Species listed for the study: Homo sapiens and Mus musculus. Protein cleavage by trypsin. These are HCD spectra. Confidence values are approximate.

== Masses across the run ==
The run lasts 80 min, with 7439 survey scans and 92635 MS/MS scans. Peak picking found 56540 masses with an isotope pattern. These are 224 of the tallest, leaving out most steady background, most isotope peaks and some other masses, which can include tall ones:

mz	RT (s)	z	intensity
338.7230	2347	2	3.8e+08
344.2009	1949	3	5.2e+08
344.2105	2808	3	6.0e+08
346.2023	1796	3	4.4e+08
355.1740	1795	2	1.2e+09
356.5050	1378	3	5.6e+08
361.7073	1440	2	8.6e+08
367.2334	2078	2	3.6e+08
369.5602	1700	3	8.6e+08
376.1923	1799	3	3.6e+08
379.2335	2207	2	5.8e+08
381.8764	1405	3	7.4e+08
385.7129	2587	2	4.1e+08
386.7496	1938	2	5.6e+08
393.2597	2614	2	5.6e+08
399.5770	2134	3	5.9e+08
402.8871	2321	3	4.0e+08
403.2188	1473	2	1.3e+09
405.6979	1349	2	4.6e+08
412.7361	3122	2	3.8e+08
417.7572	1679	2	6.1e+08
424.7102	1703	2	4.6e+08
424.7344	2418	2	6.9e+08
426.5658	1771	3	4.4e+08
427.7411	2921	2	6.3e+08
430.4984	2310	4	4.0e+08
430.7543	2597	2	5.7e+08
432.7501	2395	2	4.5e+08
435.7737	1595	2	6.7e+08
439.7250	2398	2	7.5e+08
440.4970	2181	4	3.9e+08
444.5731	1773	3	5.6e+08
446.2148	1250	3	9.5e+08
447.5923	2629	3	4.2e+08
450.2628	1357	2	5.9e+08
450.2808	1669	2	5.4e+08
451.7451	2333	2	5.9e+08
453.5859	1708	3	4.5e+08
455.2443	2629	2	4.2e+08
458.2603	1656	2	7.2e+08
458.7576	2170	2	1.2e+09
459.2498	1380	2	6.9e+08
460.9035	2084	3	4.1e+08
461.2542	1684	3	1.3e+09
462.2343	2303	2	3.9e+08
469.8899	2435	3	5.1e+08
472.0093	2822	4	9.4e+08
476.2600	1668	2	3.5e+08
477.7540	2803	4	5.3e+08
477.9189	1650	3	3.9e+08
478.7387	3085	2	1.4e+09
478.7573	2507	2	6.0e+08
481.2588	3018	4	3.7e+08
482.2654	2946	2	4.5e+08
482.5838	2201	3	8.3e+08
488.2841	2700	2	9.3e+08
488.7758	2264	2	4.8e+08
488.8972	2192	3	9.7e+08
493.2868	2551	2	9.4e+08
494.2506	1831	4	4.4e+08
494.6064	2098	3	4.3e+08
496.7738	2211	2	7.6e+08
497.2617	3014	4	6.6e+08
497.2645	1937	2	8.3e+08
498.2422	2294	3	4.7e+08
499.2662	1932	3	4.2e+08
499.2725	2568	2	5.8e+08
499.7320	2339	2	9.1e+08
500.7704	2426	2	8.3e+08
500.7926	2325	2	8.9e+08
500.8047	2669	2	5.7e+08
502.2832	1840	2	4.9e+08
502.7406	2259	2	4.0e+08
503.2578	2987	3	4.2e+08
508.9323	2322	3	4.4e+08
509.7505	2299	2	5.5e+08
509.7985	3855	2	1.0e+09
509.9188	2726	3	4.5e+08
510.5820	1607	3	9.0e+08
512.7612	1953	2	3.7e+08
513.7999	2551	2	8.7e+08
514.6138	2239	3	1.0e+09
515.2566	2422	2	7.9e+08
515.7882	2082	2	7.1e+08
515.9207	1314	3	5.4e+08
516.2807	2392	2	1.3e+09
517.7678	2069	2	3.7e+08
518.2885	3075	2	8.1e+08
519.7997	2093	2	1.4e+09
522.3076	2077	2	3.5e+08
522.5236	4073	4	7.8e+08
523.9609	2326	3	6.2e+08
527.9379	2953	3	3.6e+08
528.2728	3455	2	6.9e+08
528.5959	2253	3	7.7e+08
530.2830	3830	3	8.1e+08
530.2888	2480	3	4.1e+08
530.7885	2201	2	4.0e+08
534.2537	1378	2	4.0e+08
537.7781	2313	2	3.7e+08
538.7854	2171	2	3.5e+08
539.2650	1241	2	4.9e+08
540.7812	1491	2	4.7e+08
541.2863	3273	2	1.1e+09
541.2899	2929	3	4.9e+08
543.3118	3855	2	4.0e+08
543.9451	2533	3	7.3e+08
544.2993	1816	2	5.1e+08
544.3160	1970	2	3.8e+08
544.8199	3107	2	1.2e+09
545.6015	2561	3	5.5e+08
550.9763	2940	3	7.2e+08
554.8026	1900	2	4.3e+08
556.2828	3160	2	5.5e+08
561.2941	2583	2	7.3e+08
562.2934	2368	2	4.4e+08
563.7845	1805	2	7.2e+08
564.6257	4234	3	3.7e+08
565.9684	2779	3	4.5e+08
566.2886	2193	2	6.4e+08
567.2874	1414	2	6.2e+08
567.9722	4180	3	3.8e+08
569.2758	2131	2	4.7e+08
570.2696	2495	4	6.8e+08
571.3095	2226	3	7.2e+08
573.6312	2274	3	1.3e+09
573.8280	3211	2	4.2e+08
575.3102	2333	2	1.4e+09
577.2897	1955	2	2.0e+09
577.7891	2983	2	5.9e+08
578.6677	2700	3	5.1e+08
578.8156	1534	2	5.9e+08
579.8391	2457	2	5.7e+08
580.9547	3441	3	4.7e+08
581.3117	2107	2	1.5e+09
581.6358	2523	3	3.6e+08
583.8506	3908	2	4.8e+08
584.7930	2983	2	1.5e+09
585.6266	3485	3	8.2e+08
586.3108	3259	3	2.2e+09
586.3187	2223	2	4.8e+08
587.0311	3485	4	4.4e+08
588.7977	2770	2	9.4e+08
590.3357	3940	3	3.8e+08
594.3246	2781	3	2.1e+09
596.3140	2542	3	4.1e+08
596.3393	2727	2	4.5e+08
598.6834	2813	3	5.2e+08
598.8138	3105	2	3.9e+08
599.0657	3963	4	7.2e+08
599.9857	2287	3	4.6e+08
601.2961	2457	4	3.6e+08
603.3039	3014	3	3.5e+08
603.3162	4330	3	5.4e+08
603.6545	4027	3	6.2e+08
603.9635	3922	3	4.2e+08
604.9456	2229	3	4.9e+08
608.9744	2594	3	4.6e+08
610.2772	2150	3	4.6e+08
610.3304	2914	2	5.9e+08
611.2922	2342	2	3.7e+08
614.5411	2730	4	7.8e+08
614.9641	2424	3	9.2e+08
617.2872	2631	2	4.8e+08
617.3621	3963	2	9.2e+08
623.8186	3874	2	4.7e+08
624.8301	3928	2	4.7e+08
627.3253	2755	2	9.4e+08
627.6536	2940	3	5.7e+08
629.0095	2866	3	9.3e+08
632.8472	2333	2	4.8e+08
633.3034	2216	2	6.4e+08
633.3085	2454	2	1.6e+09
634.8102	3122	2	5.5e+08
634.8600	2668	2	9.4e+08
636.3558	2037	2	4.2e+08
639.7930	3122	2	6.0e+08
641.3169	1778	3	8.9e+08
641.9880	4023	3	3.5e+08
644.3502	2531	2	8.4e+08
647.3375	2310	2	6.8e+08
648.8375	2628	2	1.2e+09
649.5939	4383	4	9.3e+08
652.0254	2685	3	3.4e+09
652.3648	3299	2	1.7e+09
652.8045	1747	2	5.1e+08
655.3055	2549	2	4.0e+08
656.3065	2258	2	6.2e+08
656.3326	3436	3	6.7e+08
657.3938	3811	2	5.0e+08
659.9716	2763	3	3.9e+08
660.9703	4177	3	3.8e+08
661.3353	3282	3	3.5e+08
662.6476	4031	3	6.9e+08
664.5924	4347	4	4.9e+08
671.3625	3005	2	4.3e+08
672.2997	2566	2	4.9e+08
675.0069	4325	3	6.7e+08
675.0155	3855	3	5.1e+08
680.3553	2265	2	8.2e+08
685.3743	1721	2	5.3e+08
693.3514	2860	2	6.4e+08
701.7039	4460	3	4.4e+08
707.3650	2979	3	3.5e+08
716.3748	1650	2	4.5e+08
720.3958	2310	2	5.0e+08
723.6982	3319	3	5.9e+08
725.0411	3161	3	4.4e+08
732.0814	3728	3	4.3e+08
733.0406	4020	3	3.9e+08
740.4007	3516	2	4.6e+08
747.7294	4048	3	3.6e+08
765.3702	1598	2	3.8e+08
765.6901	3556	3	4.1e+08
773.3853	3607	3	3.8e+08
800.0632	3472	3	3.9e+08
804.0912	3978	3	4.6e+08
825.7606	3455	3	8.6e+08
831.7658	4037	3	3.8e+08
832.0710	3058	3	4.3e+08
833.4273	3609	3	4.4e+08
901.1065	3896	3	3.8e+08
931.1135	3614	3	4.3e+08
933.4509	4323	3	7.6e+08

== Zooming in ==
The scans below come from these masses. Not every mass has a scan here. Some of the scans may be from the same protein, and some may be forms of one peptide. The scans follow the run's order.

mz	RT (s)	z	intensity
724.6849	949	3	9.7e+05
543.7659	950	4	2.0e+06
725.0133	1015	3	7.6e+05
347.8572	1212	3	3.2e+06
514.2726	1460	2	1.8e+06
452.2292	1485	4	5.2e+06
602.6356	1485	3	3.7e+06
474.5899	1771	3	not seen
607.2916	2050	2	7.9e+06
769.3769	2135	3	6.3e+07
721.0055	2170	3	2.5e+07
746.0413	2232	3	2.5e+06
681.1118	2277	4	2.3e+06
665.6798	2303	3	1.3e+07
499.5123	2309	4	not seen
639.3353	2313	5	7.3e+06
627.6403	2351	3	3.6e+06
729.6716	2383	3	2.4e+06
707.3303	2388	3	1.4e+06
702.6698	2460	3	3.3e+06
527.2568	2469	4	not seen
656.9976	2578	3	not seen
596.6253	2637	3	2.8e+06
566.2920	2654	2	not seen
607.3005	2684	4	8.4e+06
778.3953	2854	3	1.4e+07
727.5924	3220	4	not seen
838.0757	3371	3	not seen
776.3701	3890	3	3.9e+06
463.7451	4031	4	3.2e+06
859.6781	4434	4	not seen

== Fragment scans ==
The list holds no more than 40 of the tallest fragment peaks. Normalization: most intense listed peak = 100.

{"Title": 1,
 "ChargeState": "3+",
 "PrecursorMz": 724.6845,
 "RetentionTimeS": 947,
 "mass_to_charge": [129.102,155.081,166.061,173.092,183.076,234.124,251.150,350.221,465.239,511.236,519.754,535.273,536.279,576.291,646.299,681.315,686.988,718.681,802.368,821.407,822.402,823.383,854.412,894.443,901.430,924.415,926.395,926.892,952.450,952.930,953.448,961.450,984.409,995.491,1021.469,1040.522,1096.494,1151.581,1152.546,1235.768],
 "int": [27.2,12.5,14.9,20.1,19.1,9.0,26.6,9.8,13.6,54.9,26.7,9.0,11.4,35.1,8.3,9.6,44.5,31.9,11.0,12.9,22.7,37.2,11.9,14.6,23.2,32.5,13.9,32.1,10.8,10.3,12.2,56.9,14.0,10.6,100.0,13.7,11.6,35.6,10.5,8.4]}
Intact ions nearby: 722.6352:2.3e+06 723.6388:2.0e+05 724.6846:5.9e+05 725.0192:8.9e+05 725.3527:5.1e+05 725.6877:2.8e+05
Peptide call: IHVDRGSEEKPTQENNYR, probability 90%
From: Sodium-dependent phosphate transporter 2 (Slc20a2, Q80UP8)
Marked peaks: y(6) (823.38), y(7) (924.42), y(8) (1021.47), y(8) 2+ (511.24), y(14) 2+ (854.41), y(16) 2+ (961.45), y(17) 3+ (686.99), b(2) (251.15), b(3) (350.22), b(4) (465.24), b(8) (894.44), b(10) (1151.58), b(10) 2+ (576.29), y(16)-H2O 2+ (952.45), y(16)-NH3 2+ (952.93), prec-H2O 3+ (718.68)

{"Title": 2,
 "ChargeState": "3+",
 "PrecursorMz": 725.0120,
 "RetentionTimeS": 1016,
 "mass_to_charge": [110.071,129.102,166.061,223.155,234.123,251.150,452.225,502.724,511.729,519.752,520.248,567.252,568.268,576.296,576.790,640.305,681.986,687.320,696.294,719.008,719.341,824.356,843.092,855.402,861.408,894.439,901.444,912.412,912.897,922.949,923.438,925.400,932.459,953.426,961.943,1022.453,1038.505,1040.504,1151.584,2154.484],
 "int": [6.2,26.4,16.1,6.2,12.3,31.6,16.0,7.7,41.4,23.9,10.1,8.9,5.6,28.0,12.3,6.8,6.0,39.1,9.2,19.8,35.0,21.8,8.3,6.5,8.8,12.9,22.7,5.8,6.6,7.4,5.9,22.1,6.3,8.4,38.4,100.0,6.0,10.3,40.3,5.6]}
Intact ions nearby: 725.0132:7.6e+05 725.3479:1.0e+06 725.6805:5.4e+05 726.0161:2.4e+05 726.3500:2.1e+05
Against scan 1, the neutral mass is about 0.98 Da heavier. The peaks in common include scan 1's b(2), b(8), b(10) and b(10) 2+. Shifted by that mass, divided by the ion's charge: that scan's y(6) to 824.36, y(7) to 925.40, y(8) to 1022.45, y(8) 2+ to 511.73, y(16) 2+ to 961.94.
Peptide call: IHVDRGSEEKPTQEN(deam)NYR, probability 99%
From: Sodium-dependent phosphate transporter 2 (Slc20a2, Q80UP8)
Marked peaks: y(3) (452.23), y(4) (567.25), y(5) (696.29), y(6) (824.36), y(7) (925.40), y(8) (1022.45), y(8) 2+ (511.73), y(10) 2+ (640.31), y(15) 2+ (912.41), y(16) 2+ (961.94), y(17) 3+ (687.32), b(2) (251.15), b(8) (894.44), b(10) (1151.58), b(10) 2+ (576.30), b(15) 2+ (861.41), y(8)-H2O 2+ (502.72), y(16)-NH3 2+ (953.43), a(2) (223.16), prec-H2O 3+ (719.01), prec-NH3 3+ (719.34), H immonium (110.07)

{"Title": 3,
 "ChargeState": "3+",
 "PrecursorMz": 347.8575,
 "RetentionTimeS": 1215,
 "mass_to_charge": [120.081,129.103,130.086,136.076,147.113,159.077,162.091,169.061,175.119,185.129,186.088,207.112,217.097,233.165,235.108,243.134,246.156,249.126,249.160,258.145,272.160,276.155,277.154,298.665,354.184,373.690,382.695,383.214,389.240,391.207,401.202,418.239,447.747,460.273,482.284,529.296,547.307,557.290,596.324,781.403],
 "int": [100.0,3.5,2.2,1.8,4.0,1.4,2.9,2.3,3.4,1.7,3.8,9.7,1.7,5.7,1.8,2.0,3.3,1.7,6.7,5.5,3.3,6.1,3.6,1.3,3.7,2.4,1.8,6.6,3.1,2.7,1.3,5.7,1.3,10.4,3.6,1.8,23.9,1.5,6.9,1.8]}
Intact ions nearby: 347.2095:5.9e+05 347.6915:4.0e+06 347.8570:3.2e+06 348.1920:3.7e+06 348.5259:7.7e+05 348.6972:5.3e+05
Peptide call: FLGQNVHAR, probability 99%
From: Inositol polyphosphate-4-phosphatase type I A (Inpp4a, Q9EPW0)
Marked peaks: y(1) (175.12), y(2) (246.16), y(3) (383.21), y(4) (482.28), y(5) (596.32), y(5) 2+ (298.67), y(7) (781.40), y(7) 2+ (391.21), y(8) 2+ (447.75), y(6)-NH3 2+ (354.18), y(7)-NH3 2+ (382.70), a(2) (233.17), int GQ (186.09), F immonium (120.08)

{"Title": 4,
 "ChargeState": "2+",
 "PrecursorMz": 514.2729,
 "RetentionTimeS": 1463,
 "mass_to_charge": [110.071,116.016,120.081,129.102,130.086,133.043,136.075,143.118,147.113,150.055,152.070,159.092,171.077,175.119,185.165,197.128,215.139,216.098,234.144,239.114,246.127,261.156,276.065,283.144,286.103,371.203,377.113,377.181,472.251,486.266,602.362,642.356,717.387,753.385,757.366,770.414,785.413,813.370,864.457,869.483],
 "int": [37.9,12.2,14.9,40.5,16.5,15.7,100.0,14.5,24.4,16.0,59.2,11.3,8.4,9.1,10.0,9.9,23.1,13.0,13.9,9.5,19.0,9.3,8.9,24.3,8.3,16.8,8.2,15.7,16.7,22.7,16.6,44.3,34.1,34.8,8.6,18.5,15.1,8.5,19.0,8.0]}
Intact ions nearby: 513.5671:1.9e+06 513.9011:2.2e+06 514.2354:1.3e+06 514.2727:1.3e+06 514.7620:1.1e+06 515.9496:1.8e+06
Peptide call: ELADLPQNK, probability 85%
From: CDKN2A-interacting protein (Cdkn2aip, Q8BI72)
Marked peaks: y(1) (147.11), y(2) (261.16), y(4) (486.27), y(7) (785.41), y(1)-H2O (129.10), y(1)-NH3 (130.09), y(3)-H2O (371.20), a(2) (215.14)

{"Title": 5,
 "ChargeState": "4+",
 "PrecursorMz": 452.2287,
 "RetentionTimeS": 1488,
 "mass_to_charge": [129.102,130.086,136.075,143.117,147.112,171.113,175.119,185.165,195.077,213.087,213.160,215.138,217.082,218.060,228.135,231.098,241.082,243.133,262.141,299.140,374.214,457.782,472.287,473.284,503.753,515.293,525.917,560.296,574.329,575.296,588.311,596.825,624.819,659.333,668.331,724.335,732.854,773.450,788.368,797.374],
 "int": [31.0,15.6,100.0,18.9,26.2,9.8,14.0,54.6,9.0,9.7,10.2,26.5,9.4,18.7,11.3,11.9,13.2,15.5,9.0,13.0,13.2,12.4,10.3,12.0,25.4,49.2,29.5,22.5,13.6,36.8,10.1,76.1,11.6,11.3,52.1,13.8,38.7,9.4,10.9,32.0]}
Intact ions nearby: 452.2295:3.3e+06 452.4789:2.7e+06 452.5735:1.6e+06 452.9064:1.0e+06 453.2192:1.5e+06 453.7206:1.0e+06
Peptide call: VLEESELARKEEMDK, probability 99%
From: Neurabin-2 (Ppp1r9b, Q6R891)
Marked peaks: y(1) (147.11), y(2) (262.14), y(8) 2+ (503.75), y(9) 2+ (560.30), y(10) 2+ (624.82), y(11) 2+ (668.33), y(12) 2+ (732.85), y(13) 2+ (797.37), b(2) (213.16), y(1)-H2O (129.10), y(1)-NH3 (130.09), y(11)-H2O 2+ (659.33), y(12)-NH3 2+ (724.34), y(13)-H2O 2+ (788.37), a(2) (185.17)

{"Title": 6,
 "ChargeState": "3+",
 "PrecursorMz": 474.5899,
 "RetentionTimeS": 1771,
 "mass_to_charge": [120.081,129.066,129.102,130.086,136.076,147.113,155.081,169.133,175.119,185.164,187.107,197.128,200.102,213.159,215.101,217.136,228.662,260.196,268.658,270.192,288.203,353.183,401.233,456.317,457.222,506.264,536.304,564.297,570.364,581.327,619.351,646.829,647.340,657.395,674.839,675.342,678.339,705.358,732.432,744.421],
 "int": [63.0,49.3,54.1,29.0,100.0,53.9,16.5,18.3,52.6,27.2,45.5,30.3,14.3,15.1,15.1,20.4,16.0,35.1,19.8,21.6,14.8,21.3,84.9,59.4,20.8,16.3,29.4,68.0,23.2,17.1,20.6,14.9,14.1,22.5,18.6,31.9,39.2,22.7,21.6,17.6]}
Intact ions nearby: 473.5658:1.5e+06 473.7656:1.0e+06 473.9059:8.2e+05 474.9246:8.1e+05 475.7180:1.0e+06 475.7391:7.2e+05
Peptide call: RLMYNSSNPVLK, probability 99%
From: Unconventional myosin-Id (Myo1d, Q5SYD0)
Marked peaks: y(1) (147.11), y(2) (260.20), y(4) (456.32), y(4) 2+ (228.66), y(5) (570.36), y(6) (657.40), y(7) (744.42), b(2) (270.19), b(3) (401.23), b(4) (564.30), b(5) (678.34), y(1)-H2O (129.10), y(1)-NH3 (130.09), a(4) (536.30), int PV-CO (169.13), int VL-CO (185.16), int PV (197.13), int VL (213.16), Y immonium (136.08)

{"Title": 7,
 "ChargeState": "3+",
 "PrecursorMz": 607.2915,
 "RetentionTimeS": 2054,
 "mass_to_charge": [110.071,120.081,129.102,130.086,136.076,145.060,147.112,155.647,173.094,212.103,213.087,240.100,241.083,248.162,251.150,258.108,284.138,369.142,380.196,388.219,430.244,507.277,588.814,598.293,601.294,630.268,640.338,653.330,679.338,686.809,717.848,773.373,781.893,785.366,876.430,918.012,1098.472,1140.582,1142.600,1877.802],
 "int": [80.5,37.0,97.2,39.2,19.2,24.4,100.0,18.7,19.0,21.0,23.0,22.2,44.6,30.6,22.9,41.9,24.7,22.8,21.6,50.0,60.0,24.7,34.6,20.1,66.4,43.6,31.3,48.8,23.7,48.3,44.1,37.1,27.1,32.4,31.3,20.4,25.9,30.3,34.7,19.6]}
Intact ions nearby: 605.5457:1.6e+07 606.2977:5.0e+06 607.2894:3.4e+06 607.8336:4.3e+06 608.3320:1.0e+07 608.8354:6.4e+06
Peptide call: QEQEEYQREGIPWK, probability 99%
From: Unconventional myosin-Id (Myo1d, Q5SYD0)
Marked peaks: y(1) (147.11), y(3) (430.24), y(8) 2+ (507.28), y(9) 2+ (588.81), y(10) 2+ (653.33), y(11) 2+ (717.85), b(2) (258.11), y(1)-H2O (129.10), y(1)-NH3 (130.09), y(12)-NH3 2+ (773.37), b(2)-H2O (240.10), b(2)-NH3 (241.08), b(3)-NH3 (369.14), b(10)-H2O 2+ (630.27), b(11)-H2O 2+ (686.81), prec-H2O 3+ (601.29), int PW (284.14), Y immonium (136.08)

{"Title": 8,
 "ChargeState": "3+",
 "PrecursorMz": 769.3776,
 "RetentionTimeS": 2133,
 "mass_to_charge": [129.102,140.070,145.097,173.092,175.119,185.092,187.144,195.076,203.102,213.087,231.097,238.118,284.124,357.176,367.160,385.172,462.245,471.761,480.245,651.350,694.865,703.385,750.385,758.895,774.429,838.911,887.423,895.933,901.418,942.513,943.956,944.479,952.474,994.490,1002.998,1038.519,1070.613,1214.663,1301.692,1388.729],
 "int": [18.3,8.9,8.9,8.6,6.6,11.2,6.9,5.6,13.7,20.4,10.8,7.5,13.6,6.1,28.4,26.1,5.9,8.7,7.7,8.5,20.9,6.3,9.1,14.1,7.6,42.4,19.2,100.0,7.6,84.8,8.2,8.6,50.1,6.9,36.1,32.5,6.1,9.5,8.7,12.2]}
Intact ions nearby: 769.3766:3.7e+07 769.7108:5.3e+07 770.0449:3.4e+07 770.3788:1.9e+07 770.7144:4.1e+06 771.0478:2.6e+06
Peptide call: ETATLNC(cam)QSSGSKPAAQLTWR, probability 99%
From: Cell adhesion molecule 3 (Cadm3, Q99N28)
Marked peaks: y(1) (175.12), y(3) (462.25), y(5) (703.39), y(6) (774.43), y(8) (942.51), y(8) 2+ (471.76), y(9) (1070.61), y(11) (1214.66), y(12) (1301.69), y(12) 2+ (651.35), y(13) (1388.73), y(13) 2+ (694.87), y(14) 2+ (758.90), y(15) 2+ (838.91), y(16) 2+ (895.93), y(17) 2+ (952.47), y(18) 2+ (1003.00), y(19) 2+ (1038.52), b(2) (231.10), y(14)-NH3 2+ (750.39), y(16)-NH3 2+ (887.42), y(17)-NH3 2+ (943.96), y(18)-NH3 2+ (994.49), b(2)-H2O (213.09), b(3)-H2O (284.12), b(4)-H2O (385.17), a(2) (203.10), int TA-CO (145.10), int TA (173.09)

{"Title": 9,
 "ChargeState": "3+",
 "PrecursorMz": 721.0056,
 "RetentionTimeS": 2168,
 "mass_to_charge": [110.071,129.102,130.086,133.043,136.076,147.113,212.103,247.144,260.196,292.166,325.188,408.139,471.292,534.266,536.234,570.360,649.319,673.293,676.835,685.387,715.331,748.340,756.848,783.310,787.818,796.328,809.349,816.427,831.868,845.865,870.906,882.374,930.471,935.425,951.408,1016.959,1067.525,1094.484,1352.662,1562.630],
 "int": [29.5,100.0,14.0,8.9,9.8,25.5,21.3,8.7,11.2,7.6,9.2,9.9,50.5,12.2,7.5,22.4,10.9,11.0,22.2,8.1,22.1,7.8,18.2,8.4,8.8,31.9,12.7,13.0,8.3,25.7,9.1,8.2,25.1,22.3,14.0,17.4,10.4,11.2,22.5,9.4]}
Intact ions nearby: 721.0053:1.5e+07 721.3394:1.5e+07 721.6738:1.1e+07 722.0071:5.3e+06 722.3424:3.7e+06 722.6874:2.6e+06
Peptide call: KYEDIC(cam)PSTHNMDVPNIK, probability 99%
From: Eukaryotic translation initiation factor 5A-1 (Eif5a, P63242) (or a close relative)
Marked peaks: y(1) (147.11), y(2) (260.20), y(4) (471.29), y(5) (570.36), y(6) (685.39), y(7) (816.43), y(8) (930.47), y(9) (1067.53), y(9) 2+ (534.27), y(12) (1352.66), y(12) 2+ (676.84), y(13) 2+ (756.85), y(15) 2+ (870.91), y(16) 2+ (935.43), y(17) 2+ (1016.96), b(2) (292.17), b(4) (536.23), b(5) (649.32), b(6) (809.35), b(9) (1094.48), b(11) 2+ (673.29), b(13) 2+ (796.33), b(14) 2+ (845.87), b(16) 2+ (951.41), y(1)-H2O (129.10), y(1)-NH3 (130.09), y(13)-NH3 2+ (748.34), b(13)-NH3 2+ (787.82), prec-NH3 3+ (715.33), int PN (212.10), int PNI (325.19), int YED (408.14), H immonium (110.07), C(cam) immonium (133.04), Y immonium (136.08)

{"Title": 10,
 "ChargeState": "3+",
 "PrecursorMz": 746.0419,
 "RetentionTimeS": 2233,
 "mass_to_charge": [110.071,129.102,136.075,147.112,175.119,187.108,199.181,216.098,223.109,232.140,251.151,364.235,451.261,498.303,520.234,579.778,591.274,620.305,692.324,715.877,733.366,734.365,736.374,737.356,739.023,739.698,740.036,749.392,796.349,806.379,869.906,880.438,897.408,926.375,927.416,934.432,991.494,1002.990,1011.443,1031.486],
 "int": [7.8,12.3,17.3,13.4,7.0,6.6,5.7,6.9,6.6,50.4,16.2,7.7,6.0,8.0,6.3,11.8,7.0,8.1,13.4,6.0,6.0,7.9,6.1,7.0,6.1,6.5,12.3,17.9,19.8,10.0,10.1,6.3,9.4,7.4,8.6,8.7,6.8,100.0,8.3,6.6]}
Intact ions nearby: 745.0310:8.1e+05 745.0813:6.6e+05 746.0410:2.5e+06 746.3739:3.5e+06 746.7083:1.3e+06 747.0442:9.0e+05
Peptide call: LIRDGERVEAYQWSVSDGR, probability 90%
From: Phospholipase A-2-activating protein (Plaa, P27612)
Marked peaks: y(1) (175.12), y(2) (232.14), y(6) (620.31), y(7) (806.38), y(8) (934.43), y(15) 2+ (869.91), y(16) 2+ (927.42), b(4) (498.30), b(12) 2+ (715.88), b(17) 2+ (1002.99), b(18) 2+ (1031.49), a(2) (199.18), prec-H2O 3+ (740.04), int SV (187.11), Y immonium (136.08)
Probable second peptide in the scan: LHISPSNMTNQNTPEYMEK, 3+, precursor 745.34. Ions: y(1) (147.11), b(2) (251.15), b(3) (364.24), b(7) (749.39), y(6) (796.35), b(8) (880.44), y(8) (1011.44)

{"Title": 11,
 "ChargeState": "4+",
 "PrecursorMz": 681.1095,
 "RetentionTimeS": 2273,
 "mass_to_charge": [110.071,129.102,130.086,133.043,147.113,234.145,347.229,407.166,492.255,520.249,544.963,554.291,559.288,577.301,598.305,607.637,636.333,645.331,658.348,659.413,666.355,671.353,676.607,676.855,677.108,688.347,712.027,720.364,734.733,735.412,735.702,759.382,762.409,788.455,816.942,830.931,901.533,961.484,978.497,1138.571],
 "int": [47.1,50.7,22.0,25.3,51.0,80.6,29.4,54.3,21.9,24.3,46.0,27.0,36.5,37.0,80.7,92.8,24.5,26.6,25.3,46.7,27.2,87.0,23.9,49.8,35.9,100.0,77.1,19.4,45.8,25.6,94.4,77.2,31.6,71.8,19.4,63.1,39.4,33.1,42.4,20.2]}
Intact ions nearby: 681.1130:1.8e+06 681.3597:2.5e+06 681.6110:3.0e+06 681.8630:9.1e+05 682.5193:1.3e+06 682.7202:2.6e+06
Peptide call: (pyro)-QGTHITVVAHSRPVGHC(cam)LEAAAVLSK, probability 99%
From: Pyruvate dehydrogenase E1 component subunit beta, mitochondrial (Pdhb, Q9D051)
Marked peaks: y(1) (147.11), y(2) (234.15), y(3) (347.23), y(7) (659.41), y(8) (788.46), y(9) (901.53), y(21) 3+ (734.73), b(4) (407.17), b(5) (520.25), b(7) (720.36), b(15) 2+ (762.41), b(16) 2+ (830.93), b(16) 3+ (554.29), b(17) 3+ (607.64), b(18) 3+ (645.33), b(19) 3+ (688.35), b(20) 3+ (712.03), b(21) 3+ (735.70), b(22) 2+ (1138.57), b(22) 3+ (759.38), y(1)-H2O (129.10), y(1)-NH3 (130.09), a(5) (492.26), prec-H2O 4+ (676.61), prec-NH3 4+ (676.86), H immonium (110.07), C(cam) immonium (133.04), prec-NH3 4+ isotope (677.11)

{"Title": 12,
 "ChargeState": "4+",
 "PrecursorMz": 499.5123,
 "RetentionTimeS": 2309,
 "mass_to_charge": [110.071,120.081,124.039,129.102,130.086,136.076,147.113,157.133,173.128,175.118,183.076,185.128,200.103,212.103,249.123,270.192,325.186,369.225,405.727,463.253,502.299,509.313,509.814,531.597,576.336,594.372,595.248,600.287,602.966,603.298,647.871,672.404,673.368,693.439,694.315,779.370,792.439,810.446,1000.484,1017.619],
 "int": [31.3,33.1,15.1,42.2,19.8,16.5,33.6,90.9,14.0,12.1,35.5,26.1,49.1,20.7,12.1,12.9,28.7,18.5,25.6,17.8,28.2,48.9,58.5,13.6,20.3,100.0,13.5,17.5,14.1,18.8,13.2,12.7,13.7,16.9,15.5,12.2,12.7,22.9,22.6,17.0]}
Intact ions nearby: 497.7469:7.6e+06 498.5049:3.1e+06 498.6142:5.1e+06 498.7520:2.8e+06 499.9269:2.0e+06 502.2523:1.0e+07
Peptide call: RIPQSTLSEFYPRDSAK, probability 90%
From: V-type proton ATPase subunit B, brain isoform (Atp6v1b2, P62814)
Marked peaks: y(1) (147.11), y(6) (673.37), y(10) 2+ (600.29), b(2) (270.19), y(1)-H2O (129.10), y(1)-NH3 (130.09), b(3)-H2O 2+ (175.12), F immonium (120.08), Y immonium (136.08)
Probable second peptide in the scan: AQFEPNLVPKPPR, 3+, precursor 498.28. Ions: b(2) (200.10), y(3) (369.23), y(5) (594.37), y(6) (693.44), y(9) (1017.62)

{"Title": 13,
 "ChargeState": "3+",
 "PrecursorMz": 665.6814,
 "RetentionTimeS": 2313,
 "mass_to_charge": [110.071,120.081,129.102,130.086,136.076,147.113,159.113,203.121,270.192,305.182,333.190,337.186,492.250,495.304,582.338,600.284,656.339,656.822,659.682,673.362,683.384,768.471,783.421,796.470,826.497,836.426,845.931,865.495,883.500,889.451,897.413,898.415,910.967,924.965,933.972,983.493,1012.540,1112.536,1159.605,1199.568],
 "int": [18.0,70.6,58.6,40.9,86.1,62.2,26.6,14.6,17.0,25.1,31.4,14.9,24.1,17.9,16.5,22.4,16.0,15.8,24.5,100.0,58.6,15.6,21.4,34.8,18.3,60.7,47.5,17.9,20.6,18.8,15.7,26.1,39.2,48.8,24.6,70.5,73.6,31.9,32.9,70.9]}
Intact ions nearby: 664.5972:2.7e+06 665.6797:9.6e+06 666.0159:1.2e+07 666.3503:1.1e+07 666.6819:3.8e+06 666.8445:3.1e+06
Same neutral mass as scan 12, at another charge and at about the same time. The peaks in common include that scan's b(2), y(1), y(6) and y(10) 2+.
Peptide call: RIPQSTLSEFYPRDSAK, probability 99%
From: V-type proton ATPase subunit B, brain isoform (Atp6v1b2, P62814)
Marked peaks: y(1) (147.11), y(3) (305.18), y(6) (673.36), y(6) 2+ (337.19), y(7) (836.43), y(8) (983.49), y(8) 2+ (492.25), y(9) (1112.54), y(10) (1199.57), y(10) 2+ (600.28), b(2) (270.19), b(4) (495.30), b(5) (582.34), b(6) (683.38), b(7) (796.47), b(8) (883.50), b(9) (1012.54), b(10) (1159.61), b(14) 2+ (845.93), b(15) 2+ (889.45), b(16) 2+ (924.97), y(1)-H2O (129.10), y(1)-NH3 (130.09), y(6)-NH3 (656.34), y(16)-H2O 2+ (910.97), b(6)-H2O 2+ (333.19), b(8)-H2O (865.50), a(7) (768.47), prec-H2O 3+ (659.68), F immonium (120.08), Y immonium (136.08)

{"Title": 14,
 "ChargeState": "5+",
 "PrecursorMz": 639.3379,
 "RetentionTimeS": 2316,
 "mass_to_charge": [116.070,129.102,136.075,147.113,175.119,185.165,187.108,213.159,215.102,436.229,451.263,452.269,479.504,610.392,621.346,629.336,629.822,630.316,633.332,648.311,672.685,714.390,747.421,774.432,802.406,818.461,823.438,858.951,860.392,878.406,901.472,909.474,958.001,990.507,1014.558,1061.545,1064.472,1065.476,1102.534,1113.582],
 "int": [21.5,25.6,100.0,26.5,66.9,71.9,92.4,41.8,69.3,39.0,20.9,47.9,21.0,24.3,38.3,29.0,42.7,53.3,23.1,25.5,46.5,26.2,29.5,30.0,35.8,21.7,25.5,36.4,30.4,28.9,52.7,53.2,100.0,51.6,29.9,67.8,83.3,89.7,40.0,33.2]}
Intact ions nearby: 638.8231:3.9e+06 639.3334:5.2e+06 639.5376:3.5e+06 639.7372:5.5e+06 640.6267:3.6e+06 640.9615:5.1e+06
Peptide call: STSQRIEVLYTPTAMIRPEPAHPREGQK, probability 90%
From: Cell adhesion molecule 3 (Cadm3, Q99N28)
Marked peaks: y(1) (147.11), y(6) (714.39), y(14) 2+ (823.44), y(15) 2+ (858.95), y(16) 2+ (909.47), y(17) 2+ (958.00), y(18) 3+ (672.69), b(7) (802.41), b(8) (901.47), b(9) (1014.56), y(1)-H2O (129.10), Y immonium (136.08)
Probable second peptide in the scan: DVAGDASESALLK, 2+, precursor 638.32. Ions: b(2) (215.10), y(7) (747.42), y(8) (818.46), y(10) (990.51), y(11) (1061.55)

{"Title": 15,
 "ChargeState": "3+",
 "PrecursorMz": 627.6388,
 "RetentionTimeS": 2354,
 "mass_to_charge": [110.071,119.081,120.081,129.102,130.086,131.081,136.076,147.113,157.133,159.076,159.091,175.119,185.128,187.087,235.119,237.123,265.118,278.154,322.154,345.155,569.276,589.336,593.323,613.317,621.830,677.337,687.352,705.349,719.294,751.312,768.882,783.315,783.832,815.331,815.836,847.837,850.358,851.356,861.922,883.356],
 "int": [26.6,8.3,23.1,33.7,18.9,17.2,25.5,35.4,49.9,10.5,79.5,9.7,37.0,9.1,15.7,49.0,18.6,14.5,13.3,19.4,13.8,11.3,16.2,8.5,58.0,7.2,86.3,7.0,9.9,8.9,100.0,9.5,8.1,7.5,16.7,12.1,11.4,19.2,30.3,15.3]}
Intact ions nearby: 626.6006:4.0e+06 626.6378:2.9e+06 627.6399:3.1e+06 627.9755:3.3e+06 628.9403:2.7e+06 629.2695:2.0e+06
Peptide call: SAWYMGPVTRQEAQTR, probability 90%
From: Crk-like protein (Crkl, P47941)
Marked peaks: y(1) (175.12), y(10) 2+ (593.32), y(11) 2+ (621.83), y(12) 2+ (687.35), y(13) 2+ (768.88), y(14) 2+ (861.92), b(2) (159.08), b(3) (345.16), y(11)-NH3 2+ (613.32), a(2) (131.08), Y immonium (136.08), W immonium (159.09)

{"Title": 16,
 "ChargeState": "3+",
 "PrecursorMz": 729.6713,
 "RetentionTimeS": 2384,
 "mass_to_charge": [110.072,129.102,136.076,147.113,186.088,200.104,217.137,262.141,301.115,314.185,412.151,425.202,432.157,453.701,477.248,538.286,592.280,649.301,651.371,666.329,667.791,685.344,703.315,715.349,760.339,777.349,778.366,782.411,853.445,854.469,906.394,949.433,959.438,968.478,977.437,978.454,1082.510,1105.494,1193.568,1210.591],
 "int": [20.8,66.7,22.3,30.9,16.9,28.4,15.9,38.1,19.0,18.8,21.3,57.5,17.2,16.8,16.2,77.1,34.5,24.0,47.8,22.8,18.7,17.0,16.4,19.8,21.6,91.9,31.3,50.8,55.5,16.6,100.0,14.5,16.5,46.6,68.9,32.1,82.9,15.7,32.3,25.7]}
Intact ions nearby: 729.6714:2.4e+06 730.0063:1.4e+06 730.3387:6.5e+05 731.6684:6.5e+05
Peptide call: KGQYDGQEAQNDAMILYDK, probability 99%
From: A-kinase anchor protein 10, mitochondrial (Akap10, O88845)
Marked peaks: y(1) (147.11), y(2) (262.14), y(3) (425.20), y(4) (538.29), y(5) (651.37), y(6) (782.41), y(7) (853.45), y(8) (968.48), y(9) (1082.51), y(10) (1210.59), b(3) (314.19), b(4) (477.25), b(5) (592.28), b(6) (649.30), b(7) (777.35), b(8) (906.39), b(8) 2+ (453.70), b(9) (977.44), b(10) (1105.49), b(12) 2+ (667.79), b(13) 2+ (703.32), y(1)-H2O (129.10), y(10)-NH3 (1193.57), b(7)-NH3 (760.34), b(9)-H2O (959.44), a(9) (949.43), int GQ (186.09), int AQ (200.10), int DGQ (301.12), int NDAM (432.16), Y immonium (136.08)

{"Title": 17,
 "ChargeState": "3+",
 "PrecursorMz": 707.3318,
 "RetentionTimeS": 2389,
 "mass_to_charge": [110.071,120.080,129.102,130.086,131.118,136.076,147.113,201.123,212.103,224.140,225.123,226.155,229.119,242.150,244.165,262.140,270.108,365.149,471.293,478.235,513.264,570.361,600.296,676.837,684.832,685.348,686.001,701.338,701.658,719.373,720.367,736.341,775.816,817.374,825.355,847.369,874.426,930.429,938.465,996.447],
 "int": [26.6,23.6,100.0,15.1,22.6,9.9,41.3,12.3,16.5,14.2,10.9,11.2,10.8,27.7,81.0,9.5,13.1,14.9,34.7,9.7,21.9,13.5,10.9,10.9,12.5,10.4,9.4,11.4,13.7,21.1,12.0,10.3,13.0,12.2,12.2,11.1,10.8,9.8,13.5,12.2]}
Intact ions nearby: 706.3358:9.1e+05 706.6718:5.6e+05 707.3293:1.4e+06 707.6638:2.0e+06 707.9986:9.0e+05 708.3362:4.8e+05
Against scan 9, this peptide measures about 41.02 Da lighter. Shared peaks include that scan's y(1), y(4) and y(5). Moved by the same mass, divided by the ion's charge: that scan's b(13) 2+ to 775.82, b(14) 2+ to 825.36, y(13) 2+ to 736.34, y(17) 2+ to 996.45.
Peptide call: KYEDICPSTHNM(ox)DVPNIK, probability 70%; else KYEDICPSTH(ox)NMDVPNIK, probability 10%; else KYEDICP(ox)STHNMDVPNIK, probability 10%
From: Eukaryotic translation initiation factor 5A-1 (Eif5a, P63242) (or a close relative)
Marked peaks (top candidate): y(1) (147.11), y(4) (471.29), y(5) (570.36), y(12) 2+ (684.83), y(13) 2+ (736.34), y(17) 2+ (996.45), b(13) 2+ (775.82), b(14) 2+ (825.36), y(1)-H2O (129.10), y(1)-NH3 (130.09), prec-CH4SO 3+ (686.00), prec-NH3 3+ (701.66), H immonium (110.07), Y immonium (136.08)

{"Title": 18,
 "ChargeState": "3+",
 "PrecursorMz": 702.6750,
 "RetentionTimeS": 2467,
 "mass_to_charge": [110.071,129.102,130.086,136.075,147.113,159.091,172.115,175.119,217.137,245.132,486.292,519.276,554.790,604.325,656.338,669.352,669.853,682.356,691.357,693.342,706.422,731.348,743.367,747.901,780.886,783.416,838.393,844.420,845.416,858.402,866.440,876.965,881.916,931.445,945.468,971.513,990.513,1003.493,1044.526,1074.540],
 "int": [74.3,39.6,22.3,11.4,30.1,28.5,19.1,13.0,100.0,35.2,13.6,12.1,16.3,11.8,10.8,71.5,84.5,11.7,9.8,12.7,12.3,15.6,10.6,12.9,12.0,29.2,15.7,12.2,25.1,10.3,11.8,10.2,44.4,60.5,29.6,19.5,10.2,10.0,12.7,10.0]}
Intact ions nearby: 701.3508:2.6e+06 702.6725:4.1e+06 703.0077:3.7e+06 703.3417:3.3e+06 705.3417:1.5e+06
Peptide call: MIVSDVMQQAHHDQPLEK, probability 99%
From: A-kinase anchor protein 10, mitochondrial (Akap10, O88845)
Marked peaks: y(1) (147.11), y(4) (486.29), y(7) (866.44), y(8) (1003.49), y(9) (1074.54), y(12) 2+ (731.35), y(13) 2+ (780.89), y(14) 2+ (838.39), y(15) 2+ (881.92), y(16) 2+ (931.45), b(2) (245.13), y(1)-H2O (129.10), y(1)-NH3 (130.09), a(2) (217.14), H immonium (110.07)
Probable second peptide in the scan: IQDAHRLHHVSSLAWLDEHTLVTTSHDASVK, 5+, precursor 701.56. Ions: y(5) (519.28), y(6) (656.34), y(7) (743.37), y(8) (844.42), y(9) (945.47), b(8) (971.51), y(10) (1044.53)

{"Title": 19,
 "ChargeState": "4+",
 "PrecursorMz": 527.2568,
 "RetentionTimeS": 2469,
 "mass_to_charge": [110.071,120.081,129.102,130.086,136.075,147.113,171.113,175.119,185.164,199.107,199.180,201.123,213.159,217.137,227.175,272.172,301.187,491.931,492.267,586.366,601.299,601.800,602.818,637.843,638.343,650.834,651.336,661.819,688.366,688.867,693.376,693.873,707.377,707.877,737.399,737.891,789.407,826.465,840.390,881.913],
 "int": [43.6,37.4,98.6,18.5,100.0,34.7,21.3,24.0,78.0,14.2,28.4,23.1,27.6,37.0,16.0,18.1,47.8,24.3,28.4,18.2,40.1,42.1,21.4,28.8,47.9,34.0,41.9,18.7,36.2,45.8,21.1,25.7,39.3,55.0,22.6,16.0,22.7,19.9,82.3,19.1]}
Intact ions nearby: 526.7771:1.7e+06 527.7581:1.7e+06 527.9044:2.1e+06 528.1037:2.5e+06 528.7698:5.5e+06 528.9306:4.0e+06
Peptide call: MIVSDVMQQAHHDQPLEK, probability 60%
From: A-kinase anchor protein 10, mitochondrial (Akap10, O88845), if the peptide is right
Marked peaks: y(1) (147.11), y(10) 2+ (601.80), y(15) 2+ (881.91), y(1)-H2O (129.10), y(1)-NH3 (130.09), a(2) (217.14), H immonium (110.07)

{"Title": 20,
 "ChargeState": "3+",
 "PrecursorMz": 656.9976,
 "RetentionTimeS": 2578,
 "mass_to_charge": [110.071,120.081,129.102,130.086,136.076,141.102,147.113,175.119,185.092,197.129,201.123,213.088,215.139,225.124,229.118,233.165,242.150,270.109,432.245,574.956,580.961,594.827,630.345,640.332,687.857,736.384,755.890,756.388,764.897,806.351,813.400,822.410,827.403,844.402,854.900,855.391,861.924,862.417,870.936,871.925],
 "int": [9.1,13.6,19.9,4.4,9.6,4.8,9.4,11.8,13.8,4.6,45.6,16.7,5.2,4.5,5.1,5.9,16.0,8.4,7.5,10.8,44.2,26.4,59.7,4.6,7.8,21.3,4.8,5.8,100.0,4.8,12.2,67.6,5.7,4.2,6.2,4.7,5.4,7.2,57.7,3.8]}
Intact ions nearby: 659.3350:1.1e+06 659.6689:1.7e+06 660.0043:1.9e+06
Peptide call: DLPDGPDAPIDRQQYLR, probability 99%
From: Synaptosomal-associated protein 29 (Snap29, Q9ERB0)
Marked peaks: y(1) (175.12), y(6) 2+ (432.25), y(9) 2+ (594.83), y(10) 2+ (630.35), y(11) 2+ (687.86), y(12) 2+ (736.38), y(13) 2+ (764.90), y(14) 2+ (822.41), y(15) 2+ (870.94), y(15) 3+ (580.96), b(2) (229.12), y(13)-H2O 2+ (755.89), y(13)-NH3 2+ (756.39), y(14)-H2O 2+ (813.40), y(15)-H2O 2+ (861.92), y(15)-NH3 2+ (862.42), a(2) (201.12), int PD-CO (185.09), int PD (213.09), int PDG (270.11), Y immonium (136.08)

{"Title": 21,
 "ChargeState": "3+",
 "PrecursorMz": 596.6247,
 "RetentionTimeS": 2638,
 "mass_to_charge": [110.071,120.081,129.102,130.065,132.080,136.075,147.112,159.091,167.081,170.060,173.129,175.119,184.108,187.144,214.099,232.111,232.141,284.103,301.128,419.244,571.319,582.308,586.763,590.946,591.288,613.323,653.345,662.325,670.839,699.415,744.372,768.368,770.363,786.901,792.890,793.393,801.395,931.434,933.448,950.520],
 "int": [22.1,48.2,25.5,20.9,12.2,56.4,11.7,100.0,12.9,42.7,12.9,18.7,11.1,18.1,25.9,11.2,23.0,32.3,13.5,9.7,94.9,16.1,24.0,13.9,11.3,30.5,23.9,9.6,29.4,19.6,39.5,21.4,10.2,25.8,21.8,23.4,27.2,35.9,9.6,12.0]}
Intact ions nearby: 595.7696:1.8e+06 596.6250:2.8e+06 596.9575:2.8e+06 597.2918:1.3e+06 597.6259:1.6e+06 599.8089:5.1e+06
Peptide call: WNFDFQNHKPLEGR, probability 99%
From: Cyclin-dependent kinase inhibitor 1B (Cdkn1b, P46414)
Marked peaks: y(1) (175.12), y(2) (232.14), y(5) (571.32), y(6) (699.42), y(8) (950.52), y(10) 2+ (613.32), y(11) 2+ (670.84), y(12) 2+ (744.37), y(13) 2+ (801.40), b(2) (301.13), y(11)-NH3 2+ (662.33), b(2)-NH3 (284.10), prec-NH3 3+ (590.95), H immonium (110.07), F immonium (120.08), W immonium (159.09)

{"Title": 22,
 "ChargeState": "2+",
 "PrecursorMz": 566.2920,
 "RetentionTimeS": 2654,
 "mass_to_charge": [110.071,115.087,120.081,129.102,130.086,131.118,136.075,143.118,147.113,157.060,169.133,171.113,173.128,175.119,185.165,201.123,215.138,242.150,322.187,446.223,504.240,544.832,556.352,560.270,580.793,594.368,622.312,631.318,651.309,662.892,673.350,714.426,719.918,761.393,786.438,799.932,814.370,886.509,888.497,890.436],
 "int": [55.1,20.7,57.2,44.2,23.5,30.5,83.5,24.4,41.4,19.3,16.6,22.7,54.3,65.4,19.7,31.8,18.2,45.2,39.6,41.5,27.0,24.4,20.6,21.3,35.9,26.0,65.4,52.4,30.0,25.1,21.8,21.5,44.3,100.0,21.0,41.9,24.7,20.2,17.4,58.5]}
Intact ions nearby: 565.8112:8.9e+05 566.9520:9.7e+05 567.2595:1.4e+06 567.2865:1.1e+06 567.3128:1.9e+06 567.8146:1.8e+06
Peptide call: LQEPNLDFR, probability 98%
From: MKIAA0225 protein (Nup205, Q6ZQG1)
Marked peaks: y(1) (175.12), y(2) (322.19), y(6) (761.39), y(7) (890.44), b(2) (242.15), F immonium (120.08)

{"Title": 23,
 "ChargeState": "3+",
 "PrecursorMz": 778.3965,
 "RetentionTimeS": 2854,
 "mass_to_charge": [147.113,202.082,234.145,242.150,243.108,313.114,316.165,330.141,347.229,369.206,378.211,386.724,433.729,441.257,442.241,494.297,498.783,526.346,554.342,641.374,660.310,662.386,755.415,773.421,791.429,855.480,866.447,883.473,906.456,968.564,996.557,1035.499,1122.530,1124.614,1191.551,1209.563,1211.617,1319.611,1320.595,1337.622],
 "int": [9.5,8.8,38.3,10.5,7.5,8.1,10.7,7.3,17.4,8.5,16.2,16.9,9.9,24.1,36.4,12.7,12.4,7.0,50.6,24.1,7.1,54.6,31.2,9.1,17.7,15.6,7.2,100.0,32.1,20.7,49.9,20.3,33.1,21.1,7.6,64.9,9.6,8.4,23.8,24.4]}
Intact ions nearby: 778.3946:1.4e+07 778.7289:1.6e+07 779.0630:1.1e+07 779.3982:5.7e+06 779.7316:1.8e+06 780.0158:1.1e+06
Peptide call: RNGLLSNQLQSSEDEPAFISK, probability 99%
From: A-type voltage-gated potassium channel KCND2 (Kcnd2, Q9Z0V2)
Marked peaks: y(1) (147.11), y(2) (234.15), y(3) (347.23), y(4) (494.30), y(6) (662.39), y(7) (791.43), y(8) (906.46), y(9) (1035.50), y(10) (1122.53), y(11) (1209.56), y(12) (1337.62), b(4) (441.26), b(5) (554.34), b(6) (641.37), b(7) (755.42), b(7) 2+ (378.21), b(8) (883.47), b(8) 2+ (442.24), b(9) (996.56), b(9) 2+ (498.78), b(10) (1124.61), y(7)-H2O (773.42), y(11)-H2O (1191.55), y(12)-H2O (1319.61), y(12)-NH3 (1320.60), y(12)-H2O 2+ (660.31), b(7)-H2O 2+ (369.21), b(8)-NH3 (866.45), b(8)-NH3 2+ (433.73), a(5) (526.35), a(8) (855.48), a(9) (968.56), int SN (202.08), int QL (242.15), int NQ (243.11), int PAF (316.17), int SNQ (330.14)

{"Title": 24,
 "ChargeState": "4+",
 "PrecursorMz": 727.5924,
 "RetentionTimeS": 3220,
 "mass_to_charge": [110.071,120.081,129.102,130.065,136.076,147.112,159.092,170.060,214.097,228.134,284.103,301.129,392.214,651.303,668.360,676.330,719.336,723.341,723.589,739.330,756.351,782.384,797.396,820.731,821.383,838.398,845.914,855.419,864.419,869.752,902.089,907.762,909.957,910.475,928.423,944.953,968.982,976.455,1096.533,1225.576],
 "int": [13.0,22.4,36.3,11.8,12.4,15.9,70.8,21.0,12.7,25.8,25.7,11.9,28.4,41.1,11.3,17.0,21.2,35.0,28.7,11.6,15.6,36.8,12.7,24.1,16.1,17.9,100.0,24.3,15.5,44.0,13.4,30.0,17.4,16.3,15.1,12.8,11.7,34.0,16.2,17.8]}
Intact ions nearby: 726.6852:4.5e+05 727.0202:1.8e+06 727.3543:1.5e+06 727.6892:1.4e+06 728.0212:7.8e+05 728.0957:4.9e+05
Peptide call: WNFDFQNHKPLEGRYEWQEVER, probability 90%
From: Cyclin-dependent kinase inhibitor 1B (Cdkn1b, P46414)
Marked peaks: y(10) 2+ (676.33), y(12) 2+ (797.40), y(13) 2+ (845.91), y(14) 2+ (909.96), y(18) 3+ (782.38), y(19) 3+ (820.73), y(20) 3+ (869.75), y(21) 3+ (907.76), b(2) (301.13), b(2)-NH3 (284.10), prec-NH3 4+ (723.34), H immonium (110.07), F immonium (120.08), Y immonium (136.08), W immonium (159.09), prec-NH3 4+ isotope (723.59)

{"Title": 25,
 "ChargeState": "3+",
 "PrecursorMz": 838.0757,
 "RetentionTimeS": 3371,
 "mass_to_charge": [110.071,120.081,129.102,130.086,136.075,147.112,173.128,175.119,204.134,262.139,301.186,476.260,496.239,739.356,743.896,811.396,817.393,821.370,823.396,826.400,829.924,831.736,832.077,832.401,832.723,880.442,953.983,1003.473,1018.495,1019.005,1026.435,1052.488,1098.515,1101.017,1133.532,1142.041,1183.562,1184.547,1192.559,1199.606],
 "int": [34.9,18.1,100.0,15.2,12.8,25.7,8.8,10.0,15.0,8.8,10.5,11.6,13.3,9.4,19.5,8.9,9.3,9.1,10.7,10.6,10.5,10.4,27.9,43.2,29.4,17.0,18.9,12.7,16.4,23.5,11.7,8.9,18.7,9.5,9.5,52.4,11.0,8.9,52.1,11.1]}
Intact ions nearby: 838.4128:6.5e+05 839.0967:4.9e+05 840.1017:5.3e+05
Peptide call: KTSC(cam)EFTGDILRTPVSEDMLGR, probability 99%
From: V-type proton ATPase subunit B, brain isoform (Atp6v1b2, P62814)
Marked peaks: y(1) (175.12), y(4) (476.26), y(9) (1003.47), y(13) 2+ (743.90), y(15) 2+ (829.92), y(16) 2+ (880.44), y(17) 2+ (953.98), y(18) 2+ (1018.50), y(19) 2+ (1098.52), y(20) 2+ (1142.04), y(21) 2+ (1192.56), b(9) (1026.44), y(20)-NH3 2+ (1133.53), y(21)-H2O 2+ (1183.56), prec-H2O 3+ (832.08), prec-NH3 3+ (832.40), F immonium (120.08), y(18) 2+ isotope (1019.01)

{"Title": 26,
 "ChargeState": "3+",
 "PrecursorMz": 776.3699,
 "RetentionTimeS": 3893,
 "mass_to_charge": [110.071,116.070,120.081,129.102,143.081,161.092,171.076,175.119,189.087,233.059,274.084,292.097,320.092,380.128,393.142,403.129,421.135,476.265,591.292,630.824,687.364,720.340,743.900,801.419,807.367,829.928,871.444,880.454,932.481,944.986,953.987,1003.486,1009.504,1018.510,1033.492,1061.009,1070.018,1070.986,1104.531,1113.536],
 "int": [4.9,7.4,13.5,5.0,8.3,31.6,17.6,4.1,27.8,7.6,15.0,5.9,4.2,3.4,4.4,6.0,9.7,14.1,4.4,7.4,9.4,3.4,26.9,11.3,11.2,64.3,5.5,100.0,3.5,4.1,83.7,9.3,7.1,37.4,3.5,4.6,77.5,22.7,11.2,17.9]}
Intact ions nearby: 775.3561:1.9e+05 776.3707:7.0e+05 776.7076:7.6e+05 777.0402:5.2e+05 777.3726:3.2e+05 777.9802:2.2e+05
Compared with scan 25, this peptide measures about 185.12 Da lighter. Shared peaks include that scan's y(1), y(4), y(9), y(13) 2+, y(15) 2+, y(16) 2+, y(17) 2+ and y(18) 2+.
Peptide call: TSCEFTGDILRTPVSEDMLGR, probability 99%
From: V-type proton ATPase subunit B, brain isoform (Atp6v1b2, P62814)
Marked peaks: y(1) (175.12), y(4) (476.27), y(5) (591.29), y(6) (720.34), y(7) (807.37), y(9) (1003.49), y(10) (1104.53), y(11) 2+ (630.82), y(12) 2+ (687.36), y(13) 2+ (743.90), y(14) 2+ (801.42), y(15) 2+ (829.93), y(16) 2+ (880.45), y(17) 2+ (953.99), y(18) 2+ (1018.51), y(19) 2+ (1070.02), y(20) 2+ (1113.54), b(2) (189.09), b(3) (292.10), b(4) (421.14), y(16)-H2O 2+ (871.44), y(17)-H2O 2+ (944.99), y(18)-H2O 2+ (1009.50), y(19)-H2O 2+ (1061.01), b(2)-H2O (171.08), b(3)-H2O (274.08), b(4)-H2O (403.13), a(2) (161.09), a(4) (393.14), int CE (233.06), int SCE (320.09), int CEF (380.13), F immonium (120.08)

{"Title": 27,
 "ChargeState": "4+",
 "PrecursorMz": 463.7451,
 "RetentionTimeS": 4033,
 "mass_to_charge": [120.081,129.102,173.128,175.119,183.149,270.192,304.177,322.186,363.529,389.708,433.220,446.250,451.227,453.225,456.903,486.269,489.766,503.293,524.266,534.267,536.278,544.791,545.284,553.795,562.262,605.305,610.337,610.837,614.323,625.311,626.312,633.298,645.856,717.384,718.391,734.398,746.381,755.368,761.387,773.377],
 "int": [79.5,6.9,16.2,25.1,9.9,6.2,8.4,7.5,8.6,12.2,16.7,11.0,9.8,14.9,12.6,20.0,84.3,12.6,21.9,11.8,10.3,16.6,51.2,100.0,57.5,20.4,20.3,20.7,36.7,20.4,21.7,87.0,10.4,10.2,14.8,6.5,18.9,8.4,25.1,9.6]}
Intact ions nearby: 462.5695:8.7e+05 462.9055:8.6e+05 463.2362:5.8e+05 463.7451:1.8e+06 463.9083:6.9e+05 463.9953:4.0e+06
Peptide call: RFEEALQSIFNRWR, probability 99%
From: Unconventional myosin-Id (Myo1d, Q5SYD0)
Marked peaks: y(1) (175.12), y(5) 2+ (389.71), y(6) 2+ (446.25), y(7) 2+ (489.77), y(8) 2+ (553.80), y(9) 2+ (610.34), y(10) 2+ (645.86), b(2) (304.18), b(3) (433.22), b(4) (562.26), b(5) (633.30), b(6) (746.38), y(5)-NH3 (761.39), y(8)-H2O 2+ (544.79), y(8)-NH3 2+ (545.28), a(4) (534.27), a(5) (605.31), a(6) (718.39), F immonium (120.08), y(9) 2+ isotope (610.84)
Probable second peptide in the scan: RISEQFTAMFR, 3+, precursor 462.57. Ions: b(2) (270.19), y(2) (322.19), y(3) (453.23), b(4) (486.27), y(4) (524.27), b(5) (614.32), y(5) (625.31)

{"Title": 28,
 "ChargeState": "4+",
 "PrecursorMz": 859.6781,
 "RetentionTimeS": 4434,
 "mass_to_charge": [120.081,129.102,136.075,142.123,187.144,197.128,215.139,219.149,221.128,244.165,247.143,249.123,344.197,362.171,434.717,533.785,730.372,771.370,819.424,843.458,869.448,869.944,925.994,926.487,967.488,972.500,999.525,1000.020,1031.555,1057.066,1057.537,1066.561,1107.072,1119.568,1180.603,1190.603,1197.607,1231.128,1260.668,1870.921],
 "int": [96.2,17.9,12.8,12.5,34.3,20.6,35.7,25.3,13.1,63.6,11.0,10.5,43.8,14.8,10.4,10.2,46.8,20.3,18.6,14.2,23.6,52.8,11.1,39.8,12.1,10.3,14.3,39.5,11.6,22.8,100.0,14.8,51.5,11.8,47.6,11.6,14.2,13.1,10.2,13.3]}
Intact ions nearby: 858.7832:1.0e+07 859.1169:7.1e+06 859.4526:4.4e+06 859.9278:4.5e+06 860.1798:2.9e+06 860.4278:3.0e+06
Peptide call: SAIRDNNPVVMLENELMYGVAFELPAEAQSK, probability 90%
From: Pyruvate dehydrogenase E1 component subunit beta, mitochondrial (Pdhb, Q9D051)
Marked peaks: y(7) (730.37), y(8) (843.46), y(9) (972.50), y(10) (1119.57), y(11) (1190.60), b(7) (771.37), b(8) 2+ (434.72), b(9) (967.49), b(10) (1066.56), b(10) 2+ (533.79), b(11) (1197.61), y(1)-H2O (129.10), y(3)-H2O (344.20), a(3) (244.17), F immonium (120.08), Y immonium (136.08)

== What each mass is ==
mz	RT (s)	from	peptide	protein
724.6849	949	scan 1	IHVDRGSEEKPTQENNYR	Slc20a2
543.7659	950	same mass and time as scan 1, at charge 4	IHVDRGSEEKPTQENNYR	Slc20a2
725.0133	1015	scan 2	IHVDRGSEEKPTQEN(deam)NYR	Slc20a2
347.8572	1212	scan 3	FLGQNVHAR	Inpp4a
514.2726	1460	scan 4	ELADLPQNK	Cdkn2aip
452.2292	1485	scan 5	VLEESELARKEEMDK	Ppp1r9b
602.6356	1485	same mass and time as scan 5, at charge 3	VLEESELARKEEMDK	Ppp1r9b
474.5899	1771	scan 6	RLMYNSSNPVLK	Myo1d
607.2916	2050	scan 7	QEQEEYQREGIPWK	Myo1d
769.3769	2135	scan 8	ETATLNC(cam)QSSGSKPAAQLTWR	Cadm3
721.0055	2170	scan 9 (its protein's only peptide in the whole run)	KYEDIC(cam)PSTHNMDVPNIK	Eif5a (or a close relative) (rests on one peptide)
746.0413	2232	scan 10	LIRDGERVEAYQWSVSDGR	Plaa
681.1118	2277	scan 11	(pyro)-QGTHITVVAHSRPVGHC(cam)LEAAAVLSK	Pdhb
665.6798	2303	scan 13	RIPQSTLSEFYPRDSAK	Atp6v1b2
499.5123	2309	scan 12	RIPQSTLSEFYPRDSAK	Atp6v1b2
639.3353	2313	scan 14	STSQRIEVLYTPTAMIRPEPAHPREGQK	Cadm3
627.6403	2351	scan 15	SAWYMGPVTRQEAQTR	Crkl
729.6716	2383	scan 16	KGQYDGQEAQNDAMILYDK	Akap10
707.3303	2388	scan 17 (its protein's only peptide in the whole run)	KYEDICPSTHNM(ox)DVPNIK (site uncertain)	Eif5a (or a close relative) (rests on one peptide)
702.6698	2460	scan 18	MIVSDVMQQAHHDQPLEK	Akap10
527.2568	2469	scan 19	MIVSDVMQQAHHDQPLEK (uncertain)	Akap10, if the peptide is right
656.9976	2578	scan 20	DLPDGPDAPIDRQQYLR	Snap29
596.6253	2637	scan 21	WNFDFQNHKPLEGR	Cdkn1b
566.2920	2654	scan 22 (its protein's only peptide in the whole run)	LQEPNLDFR	Nup205 (rests on one peptide)
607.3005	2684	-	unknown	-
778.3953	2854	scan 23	RNGLLSNQLQSSEDEPAFISK	Kcnd2
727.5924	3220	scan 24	WNFDFQNHKPLEGRYEWQEVER	Cdkn1b
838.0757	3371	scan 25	KTSC(cam)EFTGDILRTPVSEDMLGR	Atp6v1b2
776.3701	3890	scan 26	TSCEFTGDILRTPVSEDMLGR	Atp6v1b2
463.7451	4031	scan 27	RFEEALQSIFNRWR	Myo1d
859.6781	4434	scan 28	SAIRDNNPVVMLENELMYGVAFELPAEAQSK	Pdhb

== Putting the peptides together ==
- Scans 6, 7 and 27: 3 peptides of Unconventional myosin-Id (Myo1d, Q5SYD0). These scans cover residues 418-431, 533-544 and 771-784 of its 1006 residues.
- Scans 8 and 14: 2 peptides of Cell adhesion molecule 3 (Cadm3, Q99N28). These scans cover residues 144-164 and 220-247 of its 396 residues.
- Scans 11 and 28: 2 peptides of Pyruvate dehydrogenase E1 component subunit beta, mitochondrial (Pdhb, Q9D051). These scans cover residues 189-219 and 233-258 of its 359 residues.
- Scans 12, 13, 25 and 26: 3 peptides of V-type proton ATPase subunit B, brain isoform (Atp6v1b2, P62814). These scans cover residues 109-130 and 494-510 of its 511 residues.
- Scans 16 and 18: 2 peptides of A-kinase anchor protein 10, mitochondrial (Akap10, O88845). These scans cover residues 423-441 and 641-658 of its 662 residues. Scan 19 may belong here too.
- Scans 21 and 24: 2 peptides of Cyclin-dependent kinase inhibitor 1B (Cdkn1b, P46414). These scans cover residues 60-81 of its 197 residues.